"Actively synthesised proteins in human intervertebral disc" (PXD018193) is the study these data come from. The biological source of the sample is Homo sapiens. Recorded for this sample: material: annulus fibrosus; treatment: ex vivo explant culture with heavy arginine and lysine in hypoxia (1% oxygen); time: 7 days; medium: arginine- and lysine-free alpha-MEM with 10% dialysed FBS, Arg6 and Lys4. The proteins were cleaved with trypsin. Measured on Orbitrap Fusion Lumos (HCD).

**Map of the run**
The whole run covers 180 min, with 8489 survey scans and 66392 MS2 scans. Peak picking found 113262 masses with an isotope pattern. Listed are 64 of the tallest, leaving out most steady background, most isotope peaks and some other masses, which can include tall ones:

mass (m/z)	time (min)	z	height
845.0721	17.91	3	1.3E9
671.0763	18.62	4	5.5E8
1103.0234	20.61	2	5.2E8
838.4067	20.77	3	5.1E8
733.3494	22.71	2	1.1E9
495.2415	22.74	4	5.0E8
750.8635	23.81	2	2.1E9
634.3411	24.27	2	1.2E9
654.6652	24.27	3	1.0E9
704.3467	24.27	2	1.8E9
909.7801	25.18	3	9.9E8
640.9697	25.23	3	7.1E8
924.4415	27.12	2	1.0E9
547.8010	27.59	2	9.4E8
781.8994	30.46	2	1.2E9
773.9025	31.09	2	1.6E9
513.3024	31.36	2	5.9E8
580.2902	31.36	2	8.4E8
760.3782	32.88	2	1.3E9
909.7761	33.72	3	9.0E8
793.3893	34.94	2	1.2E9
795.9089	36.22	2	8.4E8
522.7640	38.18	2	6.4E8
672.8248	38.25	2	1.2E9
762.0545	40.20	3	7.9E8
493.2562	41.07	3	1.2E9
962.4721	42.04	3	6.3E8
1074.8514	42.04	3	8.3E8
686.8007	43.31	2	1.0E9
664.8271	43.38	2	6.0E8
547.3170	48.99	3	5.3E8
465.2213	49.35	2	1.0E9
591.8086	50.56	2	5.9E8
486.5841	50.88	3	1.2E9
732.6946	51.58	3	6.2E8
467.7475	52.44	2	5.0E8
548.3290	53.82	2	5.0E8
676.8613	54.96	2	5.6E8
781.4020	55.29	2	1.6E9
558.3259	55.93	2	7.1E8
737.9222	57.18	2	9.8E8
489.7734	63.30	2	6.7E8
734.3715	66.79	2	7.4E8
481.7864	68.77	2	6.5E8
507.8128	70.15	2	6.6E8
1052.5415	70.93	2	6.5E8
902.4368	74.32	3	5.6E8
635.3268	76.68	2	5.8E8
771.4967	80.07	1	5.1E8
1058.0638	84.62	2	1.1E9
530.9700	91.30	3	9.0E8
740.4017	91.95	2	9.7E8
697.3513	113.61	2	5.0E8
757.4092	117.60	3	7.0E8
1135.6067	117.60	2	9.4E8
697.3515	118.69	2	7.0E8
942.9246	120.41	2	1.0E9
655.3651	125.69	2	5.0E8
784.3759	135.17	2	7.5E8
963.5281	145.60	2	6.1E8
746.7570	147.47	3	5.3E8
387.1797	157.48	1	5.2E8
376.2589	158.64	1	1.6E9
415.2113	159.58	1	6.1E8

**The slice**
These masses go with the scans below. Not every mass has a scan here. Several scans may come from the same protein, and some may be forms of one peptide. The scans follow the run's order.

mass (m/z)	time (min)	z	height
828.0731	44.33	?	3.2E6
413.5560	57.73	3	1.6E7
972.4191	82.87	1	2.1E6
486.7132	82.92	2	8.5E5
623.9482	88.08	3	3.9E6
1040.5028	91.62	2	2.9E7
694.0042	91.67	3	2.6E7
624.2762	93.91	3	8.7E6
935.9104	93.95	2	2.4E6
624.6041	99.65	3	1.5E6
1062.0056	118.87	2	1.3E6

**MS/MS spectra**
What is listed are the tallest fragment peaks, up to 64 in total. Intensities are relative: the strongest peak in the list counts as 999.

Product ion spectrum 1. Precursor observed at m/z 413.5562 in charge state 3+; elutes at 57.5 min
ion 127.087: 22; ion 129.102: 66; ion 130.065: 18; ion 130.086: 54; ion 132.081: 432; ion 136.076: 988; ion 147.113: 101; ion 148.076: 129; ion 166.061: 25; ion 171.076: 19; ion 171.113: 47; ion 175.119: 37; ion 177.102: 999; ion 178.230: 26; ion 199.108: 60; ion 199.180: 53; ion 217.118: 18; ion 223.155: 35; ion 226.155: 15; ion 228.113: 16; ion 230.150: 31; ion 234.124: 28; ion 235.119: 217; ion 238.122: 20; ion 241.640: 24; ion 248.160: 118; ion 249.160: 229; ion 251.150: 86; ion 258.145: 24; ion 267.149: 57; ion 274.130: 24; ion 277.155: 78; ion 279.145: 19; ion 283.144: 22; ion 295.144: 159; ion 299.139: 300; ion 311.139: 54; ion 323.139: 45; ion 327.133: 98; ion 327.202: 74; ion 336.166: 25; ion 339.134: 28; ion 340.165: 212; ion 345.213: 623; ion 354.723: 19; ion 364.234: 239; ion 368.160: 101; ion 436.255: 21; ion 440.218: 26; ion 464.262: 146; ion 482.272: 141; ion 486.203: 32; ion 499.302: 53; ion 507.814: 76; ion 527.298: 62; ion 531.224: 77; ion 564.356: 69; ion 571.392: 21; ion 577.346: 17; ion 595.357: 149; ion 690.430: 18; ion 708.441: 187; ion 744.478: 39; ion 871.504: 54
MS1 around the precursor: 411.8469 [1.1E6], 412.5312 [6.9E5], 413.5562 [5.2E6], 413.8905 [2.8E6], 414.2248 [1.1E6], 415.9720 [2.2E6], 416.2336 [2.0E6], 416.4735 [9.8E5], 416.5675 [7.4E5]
Fragment annotation: 129.10 [y1-H2O]; 130.09 [y1-NH3]; 136.08 [imm. Y]; 147.11 [y1]; 171.11 [int(PT-CO)]; 177.10 [a1]; 199.11 [int(PT)]; 223.16 [int(IH-CO)]; 230.15 [y2-H2O]; 235.12 [int(HP)]; 241.64 [y4^2]; 248.16 [y2]; 249.16 [int(YL-CO)]; 251.15 [int(IH)]; 277.16 [int(YL)]; 299.14 [int(YY-CO)]; 327.13 [int(YY)]; 327.20 [y3-H2O]; 336.17 [int(HPT)]; 340.17 [a2]; 345.21 [y3]; 354.72 [y6^2]; 364.23 [int(LIH)]; 368.16 [b2]; 436.26 [y7^2]; 440.22 [int(YYL)]; 464.26 [y4-H2O]; 482.27 [y4]; 527.30 [int(YLIH)]; 531.22 [b3]; 577.35 [y5-H2O]; 595.36 [y5]; 690.43 [y6-H2O]; 708.44 [y6]; 871.50 [y7]
Match: (+57.02)-FYYLIHPTK
Estimated confidence: moderate, 70%
Source protein: Hyaluronan and proteoglycan link protein 1 (HAPLN1, P10915), if the peptide is right

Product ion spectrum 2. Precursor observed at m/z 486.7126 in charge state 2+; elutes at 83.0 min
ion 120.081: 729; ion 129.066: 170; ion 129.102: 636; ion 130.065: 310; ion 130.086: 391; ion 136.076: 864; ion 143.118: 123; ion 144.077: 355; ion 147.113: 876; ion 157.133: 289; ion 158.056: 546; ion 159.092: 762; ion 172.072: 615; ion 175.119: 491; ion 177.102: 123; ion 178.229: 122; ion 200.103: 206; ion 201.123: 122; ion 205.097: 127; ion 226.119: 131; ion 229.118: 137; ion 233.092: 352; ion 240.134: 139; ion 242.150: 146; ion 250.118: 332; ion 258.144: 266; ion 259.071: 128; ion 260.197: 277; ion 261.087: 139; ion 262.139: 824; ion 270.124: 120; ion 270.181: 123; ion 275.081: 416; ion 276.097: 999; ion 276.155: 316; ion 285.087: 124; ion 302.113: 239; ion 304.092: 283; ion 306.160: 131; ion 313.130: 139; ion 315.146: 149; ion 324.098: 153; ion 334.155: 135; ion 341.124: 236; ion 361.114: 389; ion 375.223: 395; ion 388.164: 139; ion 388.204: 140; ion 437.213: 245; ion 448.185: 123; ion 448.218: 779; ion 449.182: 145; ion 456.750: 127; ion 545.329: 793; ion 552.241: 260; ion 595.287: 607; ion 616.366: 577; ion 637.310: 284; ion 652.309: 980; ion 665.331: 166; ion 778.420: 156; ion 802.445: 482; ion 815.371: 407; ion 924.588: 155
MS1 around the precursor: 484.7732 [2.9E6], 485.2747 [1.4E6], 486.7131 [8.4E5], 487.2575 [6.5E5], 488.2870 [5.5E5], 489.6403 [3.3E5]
Fragment annotation: 120.08 [imm. F]; 129.10 [y1-H2O]; 130.09 [y1-NH3]; 136.08 [imm. Y]; 147.11 [y1]; 158.06 [b1]; 159.09 [imm. W]; 262.14 [y2]; 304.09 [b2-NH3]; 361.11 [b3-NH3]; 448.22 [y3]; 449.18 [int(FWD)]; 595.29 [y4]; 652.31 [y5]; 815.37 [y6]
Match: (+43.01)-NYGFWDK
Estimated confidence: high, 85%
Source protein: Hyaluronan and proteoglycan link protein 1 (HAPLN1, P10915)

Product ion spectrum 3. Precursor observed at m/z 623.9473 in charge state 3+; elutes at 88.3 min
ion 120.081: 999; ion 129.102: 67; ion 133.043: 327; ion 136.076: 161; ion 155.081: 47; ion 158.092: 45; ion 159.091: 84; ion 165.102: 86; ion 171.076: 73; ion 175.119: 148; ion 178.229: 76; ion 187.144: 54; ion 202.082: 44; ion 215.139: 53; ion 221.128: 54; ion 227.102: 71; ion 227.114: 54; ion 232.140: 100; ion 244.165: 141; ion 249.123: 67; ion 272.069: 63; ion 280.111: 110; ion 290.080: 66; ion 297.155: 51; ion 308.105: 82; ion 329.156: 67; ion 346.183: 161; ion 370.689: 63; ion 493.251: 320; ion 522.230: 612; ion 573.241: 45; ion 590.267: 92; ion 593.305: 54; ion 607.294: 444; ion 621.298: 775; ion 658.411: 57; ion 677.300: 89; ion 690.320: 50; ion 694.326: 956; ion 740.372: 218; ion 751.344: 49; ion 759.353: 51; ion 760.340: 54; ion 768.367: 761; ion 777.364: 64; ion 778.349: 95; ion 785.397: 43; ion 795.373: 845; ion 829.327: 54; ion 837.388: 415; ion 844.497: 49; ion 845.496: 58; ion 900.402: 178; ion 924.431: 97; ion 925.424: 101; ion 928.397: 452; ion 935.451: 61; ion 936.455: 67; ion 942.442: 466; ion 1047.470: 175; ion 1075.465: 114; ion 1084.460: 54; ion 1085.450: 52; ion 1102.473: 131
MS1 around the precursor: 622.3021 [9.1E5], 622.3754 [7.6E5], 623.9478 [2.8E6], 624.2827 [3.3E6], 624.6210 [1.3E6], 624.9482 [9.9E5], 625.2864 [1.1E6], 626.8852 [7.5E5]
Fragment annotation: 120.08 [imm. F]; 133.04 [imm. C(cam)]; 136.08 [imm. Y]; 158.09 [y1-NH3]; 175.12 [y1]; 202.08 [int(SN)]; 221.13 [int(FT-CO)]; 227.11 [b2-NH3]; 232.14 [y2]; 249.12 [int(FT)]; 280.11 [int(FC(+57.02)-CO)]; 308.11 [int(FC(+57.02))]; 329.16 [y3-NH3]; 346.18 [y3]; 493.25 [y4]; 522.23 [b4]; 590.27 [y5-NH3]; 593.31 [a5]; 607.29 [y5]; 621.30 [b5]; 677.30 [y6-NH3]; 694.33 [y6]; 740.37 [a6]; 751.34 [b6-NH3]; 768.37 [b6]; 777.36 [y7-H2O]; 778.35 [y7-NH3]; 795.37 [y7]; 900.40 [a7]; 924.43 [y8-H2O]; 928.40 [b7]; 942.44 [y8]; 1047.47 [a8]; 1075.47 [b8]; 1084.46 [y9-H2O]; 1085.45 [y9-NH3]; 1102.47 [y9]
Match: SRYDVFC(+57.02)FTSNFNGR
Estimated confidence: very high, 99%
Source protein: Hyaluronan and proteoglycan link protein 1 (HAPLN1, P10915)

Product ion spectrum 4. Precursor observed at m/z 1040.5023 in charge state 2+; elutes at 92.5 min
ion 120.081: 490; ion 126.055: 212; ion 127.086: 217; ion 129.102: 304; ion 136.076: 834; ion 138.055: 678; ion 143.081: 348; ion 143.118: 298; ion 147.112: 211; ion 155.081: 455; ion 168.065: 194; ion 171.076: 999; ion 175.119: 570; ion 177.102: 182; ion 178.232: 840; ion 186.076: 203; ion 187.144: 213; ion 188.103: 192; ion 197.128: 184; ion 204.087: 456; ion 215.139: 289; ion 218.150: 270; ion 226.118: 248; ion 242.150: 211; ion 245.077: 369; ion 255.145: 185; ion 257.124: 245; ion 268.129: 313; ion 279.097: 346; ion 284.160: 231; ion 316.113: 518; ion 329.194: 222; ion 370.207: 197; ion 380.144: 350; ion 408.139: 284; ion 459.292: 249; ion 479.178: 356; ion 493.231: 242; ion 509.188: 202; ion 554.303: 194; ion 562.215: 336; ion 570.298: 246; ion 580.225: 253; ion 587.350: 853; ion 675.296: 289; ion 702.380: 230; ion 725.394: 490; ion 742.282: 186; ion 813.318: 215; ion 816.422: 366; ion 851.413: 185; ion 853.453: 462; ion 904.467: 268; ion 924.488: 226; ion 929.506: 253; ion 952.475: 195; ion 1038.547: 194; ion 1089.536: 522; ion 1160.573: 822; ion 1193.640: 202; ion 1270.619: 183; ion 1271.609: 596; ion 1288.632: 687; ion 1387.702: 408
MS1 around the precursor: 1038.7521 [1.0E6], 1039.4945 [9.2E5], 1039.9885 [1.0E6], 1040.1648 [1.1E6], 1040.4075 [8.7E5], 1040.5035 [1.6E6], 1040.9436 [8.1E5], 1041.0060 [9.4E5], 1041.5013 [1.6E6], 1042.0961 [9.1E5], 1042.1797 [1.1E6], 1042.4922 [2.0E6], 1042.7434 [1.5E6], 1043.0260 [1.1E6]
Fragment annotation: 129.10 [y1-H2O]; 136.08 [imm. Y]; 147.11 [y1]; 187.14 [a2]; 197.13 [b2-H2O]; 215.14 [b2]; 218.15 [y2]; 257.12 [int(GAQ)]; 316.11 [int(DEA)]; 370.21 [int(AVQA)]; 380.14 [int(TYD)]; 408.14 [int(YDE)]; 459.29 [y4]; 479.18 [int(YDEA)]; 493.23 [b4]; 509.19 [int(TYDE)]; 587.35 [y6]; 675.30 [b6-H2O]; 702.38 [y7]; 816.42 [y8]; 929.51 [y9]; 1089.54 [y10]; 1160.57 [y11]; 1270.62 [y12-H2O]; 1271.61 [y12-NH3]; 1288.63 [y12]; 1387.70 [y13]
Match: LTYDEAVQAC(+57.02)LNDGAQIAK
Estimated confidence: very high, 99%
Source protein: Hyaluronan and proteoglycan link protein 1 (HAPLN1, P10915)

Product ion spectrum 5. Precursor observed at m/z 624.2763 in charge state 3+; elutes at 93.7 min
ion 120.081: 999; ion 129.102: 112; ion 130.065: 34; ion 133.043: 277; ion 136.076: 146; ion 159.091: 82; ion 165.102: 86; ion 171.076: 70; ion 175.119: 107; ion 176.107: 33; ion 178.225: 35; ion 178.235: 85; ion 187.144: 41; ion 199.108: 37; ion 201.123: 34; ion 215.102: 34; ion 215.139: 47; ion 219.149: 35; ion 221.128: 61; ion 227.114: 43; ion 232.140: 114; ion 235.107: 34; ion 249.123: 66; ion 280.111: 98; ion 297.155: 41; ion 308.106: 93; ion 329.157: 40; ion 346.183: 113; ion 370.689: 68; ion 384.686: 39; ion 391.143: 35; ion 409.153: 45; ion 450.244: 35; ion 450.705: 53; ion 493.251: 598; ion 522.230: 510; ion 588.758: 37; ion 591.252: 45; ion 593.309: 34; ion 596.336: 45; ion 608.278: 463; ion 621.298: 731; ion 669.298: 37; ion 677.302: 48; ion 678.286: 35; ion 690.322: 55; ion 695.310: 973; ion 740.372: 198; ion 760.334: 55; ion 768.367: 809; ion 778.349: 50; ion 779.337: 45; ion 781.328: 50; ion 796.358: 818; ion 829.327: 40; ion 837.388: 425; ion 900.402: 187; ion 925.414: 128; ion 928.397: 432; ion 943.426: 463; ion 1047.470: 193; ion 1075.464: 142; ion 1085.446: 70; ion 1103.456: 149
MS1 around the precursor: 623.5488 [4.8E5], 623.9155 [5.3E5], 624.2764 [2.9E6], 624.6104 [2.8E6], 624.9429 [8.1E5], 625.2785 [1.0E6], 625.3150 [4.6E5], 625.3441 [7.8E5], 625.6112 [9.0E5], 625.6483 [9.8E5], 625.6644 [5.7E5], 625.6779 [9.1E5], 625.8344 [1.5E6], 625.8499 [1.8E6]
Relative to scan 3, this peptide measures about 0.99 Da heavier. Shared peaks include that scan's b5, b6, b7, b8, y1, y2, y3 and y4. Moved by the same mass: that scan's y5 to 608.28, y6 to 695.31, y7 to 796.36, y8 to 943.43, y9 to 1103.46.
Fragment annotation: 120.08 [imm. F]; 133.04 [imm. C(cam)]; 136.08 [imm. Y]; 175.12 [y1]; 215.10 [int(DV)]; 221.13 [int(FT-CO)]; 227.11 [b2-NH3]; 232.14 [y2]; 249.12 [int(FT)]; 280.11 [int(FC(+57.02)-CO)]; 308.11 [int(FC(+57.02))]; 329.16 [y3-NH3]; 346.18 [y3]; 384.69 [b6^2]; 391.14 [int(C(+57.02)FT-H2O)]; 409.15 [int(C(+57.02)FT)]; 493.25 [y4]; 522.23 [b4]; 588.76 [b9^2]; 591.25 [y5-NH3]; 608.28 [y5]; 621.30 [b5]; 677.30 [y6-H2O]; 678.29 [y6-NH3]; 695.31 [y6]; 740.37 [a6]; 768.37 [b6]; 778.35 [y7-H2O]; 779.34 [y7-NH3]; 796.36 [y7]; 900.40 [a7]; 925.41 [y8-H2O]; 928.40 [b7]; 943.43 [y8]; 1047.47 [a8]; 1075.46 [b8]; 1085.45 [y9-H2O]; 1103.46 [y9]
Match: SRYDVFC(+57.02)FTSN(+0.98)FNGR
Estimated confidence: very high, 99%
Source protein: Hyaluronan and proteoglycan link protein 1 (HAPLN1, P10915)

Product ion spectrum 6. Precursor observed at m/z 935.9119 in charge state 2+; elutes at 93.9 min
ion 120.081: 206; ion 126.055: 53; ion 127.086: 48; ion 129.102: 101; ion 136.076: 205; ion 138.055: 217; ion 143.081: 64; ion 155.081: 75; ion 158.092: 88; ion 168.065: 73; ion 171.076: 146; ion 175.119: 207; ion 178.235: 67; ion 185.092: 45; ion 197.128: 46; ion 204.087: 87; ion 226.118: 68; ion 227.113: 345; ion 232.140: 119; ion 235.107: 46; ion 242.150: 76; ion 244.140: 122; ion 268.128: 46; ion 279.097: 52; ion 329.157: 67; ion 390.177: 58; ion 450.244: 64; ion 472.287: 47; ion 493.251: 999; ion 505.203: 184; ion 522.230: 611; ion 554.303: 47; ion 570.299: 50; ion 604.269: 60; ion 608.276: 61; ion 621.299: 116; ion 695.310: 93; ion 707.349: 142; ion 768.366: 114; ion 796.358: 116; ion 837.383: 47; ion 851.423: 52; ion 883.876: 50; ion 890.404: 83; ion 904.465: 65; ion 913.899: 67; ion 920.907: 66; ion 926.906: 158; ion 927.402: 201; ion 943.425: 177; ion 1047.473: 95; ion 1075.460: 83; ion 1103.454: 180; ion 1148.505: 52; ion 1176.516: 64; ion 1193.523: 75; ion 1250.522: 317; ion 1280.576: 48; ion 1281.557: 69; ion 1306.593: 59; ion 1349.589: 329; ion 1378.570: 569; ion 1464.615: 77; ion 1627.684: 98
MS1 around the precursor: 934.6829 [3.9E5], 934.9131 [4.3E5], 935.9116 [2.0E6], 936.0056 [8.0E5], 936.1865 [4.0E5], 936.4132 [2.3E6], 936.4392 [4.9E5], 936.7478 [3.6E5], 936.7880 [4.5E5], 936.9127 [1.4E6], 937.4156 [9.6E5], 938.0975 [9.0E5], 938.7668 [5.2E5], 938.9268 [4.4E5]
Same neutral mass as scan 5, at another charge and at about the same time. Shared peaks include that scan's y1, y2, y4, y5, y6, y7, y8 and y9.
Fragment annotation: 120.08 [imm. F]; 136.08 [imm. Y]; 158.09 [y1-NH3]; 175.12 [y1]; 227.11 [b2-NH3]; 232.14 [y2]; 244.14 [b2]; 279.10 [int(YD)]; 329.16 [y3-NH3]; 390.18 [b3-NH3]; 493.25 [y4]; 505.20 [b4-NH3]; 522.23 [b4]; 604.27 [b5-NH3]; 608.28 [y5]; 621.30 [b5]; 695.31 [y6]; 768.37 [b6]; 796.36 [y7]; 883.88 [y14-NH3^2]; 926.91 [p-H2O^2]; 927.40 [p-NH3^2]; 943.43 [y8]; 1047.47 [a8]; 1075.46 [b8]; 1103.45 [y9]; 1176.52 [b9]; 1250.52 [y10]; 1349.59 [y11]; 1378.57 [b11]; 1464.62 [y12]; 1627.68 [y13]
Match: SRYDVFC(+57.02)FTSN(+0.98)FNGR
Estimated confidence: very high, 99%
Source protein: Hyaluronan and proteoglycan link protein 1 (HAPLN1, P10915)

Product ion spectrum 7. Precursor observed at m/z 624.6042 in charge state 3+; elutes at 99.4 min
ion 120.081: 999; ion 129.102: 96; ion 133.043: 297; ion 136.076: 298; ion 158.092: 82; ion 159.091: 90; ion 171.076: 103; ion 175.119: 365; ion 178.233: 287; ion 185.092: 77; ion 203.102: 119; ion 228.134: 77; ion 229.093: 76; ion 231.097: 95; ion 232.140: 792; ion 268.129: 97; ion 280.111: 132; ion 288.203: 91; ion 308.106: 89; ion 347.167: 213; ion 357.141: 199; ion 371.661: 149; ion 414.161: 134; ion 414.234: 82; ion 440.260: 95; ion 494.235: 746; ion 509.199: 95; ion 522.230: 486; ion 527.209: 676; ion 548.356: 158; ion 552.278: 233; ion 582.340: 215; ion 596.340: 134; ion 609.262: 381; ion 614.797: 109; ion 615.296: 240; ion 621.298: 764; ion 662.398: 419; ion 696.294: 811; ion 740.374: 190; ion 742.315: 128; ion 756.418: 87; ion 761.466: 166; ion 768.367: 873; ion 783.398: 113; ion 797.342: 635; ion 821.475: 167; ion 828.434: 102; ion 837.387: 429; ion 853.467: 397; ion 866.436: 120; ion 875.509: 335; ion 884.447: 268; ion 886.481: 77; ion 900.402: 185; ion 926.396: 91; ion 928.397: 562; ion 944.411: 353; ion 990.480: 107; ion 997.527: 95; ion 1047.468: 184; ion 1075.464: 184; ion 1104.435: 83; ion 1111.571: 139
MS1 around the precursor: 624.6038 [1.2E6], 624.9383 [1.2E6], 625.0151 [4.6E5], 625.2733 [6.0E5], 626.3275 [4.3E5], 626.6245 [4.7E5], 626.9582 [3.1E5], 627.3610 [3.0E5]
Against scan 6, the neutral mass is about 0.98 Da heavier. Shared peaks include scan 6's b4, b5, b6, b8, y1 and y2. Shifted by that mass: scan 6's y4 to 494.24, y5 to 609.26, y6 to 696.29, y7 to 797.34, y8 to 944.41.
Fragment annotation: 120.08 [imm. F]; 133.04 [imm. C(cam)]; 136.08 [imm. Y]; 158.09 [y1-NH3]; 175.12 [y1]; 232.14 [y2]; 280.11 [int(FC(+57.02)-CO)]; 308.11 [int(FC(+57.02))]; 347.17 [y3]; 494.24 [y4]; 522.23 [b4]; 609.26 [y5]; 621.30 [b5]; 696.29 [y6]; 740.37 [a6]; 768.37 [b6]; 797.34 [y7]; 900.40 [a7]; 926.40 [y8-H2O]; 928.40 [b7]; 944.41 [y8]; 1047.47 [a8]; 1075.46 [b8]; 1104.44 [y9]
Match: SRYDVFC(+57.02)FTSN(+0.98)FN(+0.98)GR
Estimated confidence: very high, 99%
Source protein: Hyaluronan and proteoglycan link protein 1 (HAPLN1, P10915)

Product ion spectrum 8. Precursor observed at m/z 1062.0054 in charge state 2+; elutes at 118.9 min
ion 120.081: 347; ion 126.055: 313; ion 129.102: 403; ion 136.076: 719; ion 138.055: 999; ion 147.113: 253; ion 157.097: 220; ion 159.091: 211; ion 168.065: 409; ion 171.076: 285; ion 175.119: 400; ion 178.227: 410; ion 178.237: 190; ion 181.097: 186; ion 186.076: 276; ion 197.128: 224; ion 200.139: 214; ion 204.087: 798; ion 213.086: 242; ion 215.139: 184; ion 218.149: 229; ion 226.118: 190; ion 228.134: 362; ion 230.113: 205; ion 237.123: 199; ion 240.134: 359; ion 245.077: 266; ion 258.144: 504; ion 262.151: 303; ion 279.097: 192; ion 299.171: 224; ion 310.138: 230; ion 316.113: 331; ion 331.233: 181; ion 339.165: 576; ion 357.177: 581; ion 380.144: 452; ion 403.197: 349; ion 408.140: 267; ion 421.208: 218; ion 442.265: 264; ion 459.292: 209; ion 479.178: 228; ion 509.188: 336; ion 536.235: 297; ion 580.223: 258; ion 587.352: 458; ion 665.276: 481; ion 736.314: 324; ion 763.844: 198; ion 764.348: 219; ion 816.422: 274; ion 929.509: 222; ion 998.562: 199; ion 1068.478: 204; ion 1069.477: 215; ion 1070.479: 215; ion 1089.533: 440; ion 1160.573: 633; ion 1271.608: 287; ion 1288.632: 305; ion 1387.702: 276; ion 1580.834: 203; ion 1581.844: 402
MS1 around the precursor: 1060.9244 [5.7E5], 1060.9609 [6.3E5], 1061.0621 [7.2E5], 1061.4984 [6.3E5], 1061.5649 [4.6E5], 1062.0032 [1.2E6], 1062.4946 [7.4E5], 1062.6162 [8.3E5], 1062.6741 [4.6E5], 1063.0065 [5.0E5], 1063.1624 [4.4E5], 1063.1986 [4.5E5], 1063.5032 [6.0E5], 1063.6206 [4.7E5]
Relative to scan 4, this peptide measures about 43.01 Da heavier. Shared peaks include scan 4's y4, y6, y8, y9, y10, y11, y12 and y13. Moved by the same mass: that scan's b2 to 258.14, b4 to 536.24.
Fragment annotation: 129.10 [a1]; 136.08 [imm. Y]; 147.11 [y1]; 157.10 [b1]; 200.14 [y2-H2O]; 218.15 [y2]; 240.13 [b2-H2O]; 258.14 [b2]; 299.17 [int(AVQ)]; 316.11 [int(DEA)]; 331.23 [y3]; 380.14 [int(TYD)]; 403.20 [b3-H2O]; 408.14 [int(YDE)]; 421.21 [b3]; 442.27 [y4-NH3]; 459.29 [y4]; 479.18 [int(YDEA)]; 509.19 [int(TYDE)]; 536.24 [b4]; 587.35 [y6]; 665.28 [b5]; 736.31 [b6]; 816.42 [y8]; 929.51 [y9]; 1089.53 [y10]; 1160.57 [y11]; 1271.61 [y12-NH3]; 1288.63 [y12]; 1387.70 [y13]
Match: (+43.01)-LTYDEAVQAC(+57.02)LNDGAQIAK
Estimated confidence: high, 90%
Source protein: Hyaluronan and proteoglycan link protein 1 (HAPLN1, P10915)

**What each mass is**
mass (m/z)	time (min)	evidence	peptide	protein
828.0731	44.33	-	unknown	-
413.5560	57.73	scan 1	(+57.02)-FYYLIHPTK (uncertain)	HAPLN1, if the peptide is right
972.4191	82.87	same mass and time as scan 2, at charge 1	(+43.01)-NYGFWDK	HAPLN1
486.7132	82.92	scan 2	(+43.01)-NYGFWDK	HAPLN1
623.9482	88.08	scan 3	SRYDVFC(+57.02)FTSNFNGR	HAPLN1
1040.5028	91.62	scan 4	LTYDEAVQAC(+57.02)LNDGAQIAK	HAPLN1
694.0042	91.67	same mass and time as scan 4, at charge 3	LTYDEAVQAC(+57.02)LNDGAQIAK	HAPLN1
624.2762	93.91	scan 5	SRYDVFC(+57.02)FTSN(+0.98)FNGR	HAPLN1
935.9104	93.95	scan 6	SRYDVFC(+57.02)FTSN(+0.98)FNGR	HAPLN1
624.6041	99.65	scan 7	SRYDVFC(+57.02)FTSN(+0.98)FN(+0.98)GR	HAPLN1
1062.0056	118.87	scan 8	(+43.01)-LTYDEAVQAC(+57.02)LNDGAQIAK	HAPLN1

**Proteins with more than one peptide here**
- Scans 2, 3, 4, 5, 6, 7 and 8: 3 peptides of Hyaluronan and proteoglycan link protein 1 (HAPLN1, P10915). These scans cover residues 237-243, 246-260 and 270-288 of its 354 residues. Scan 1 may belong here too.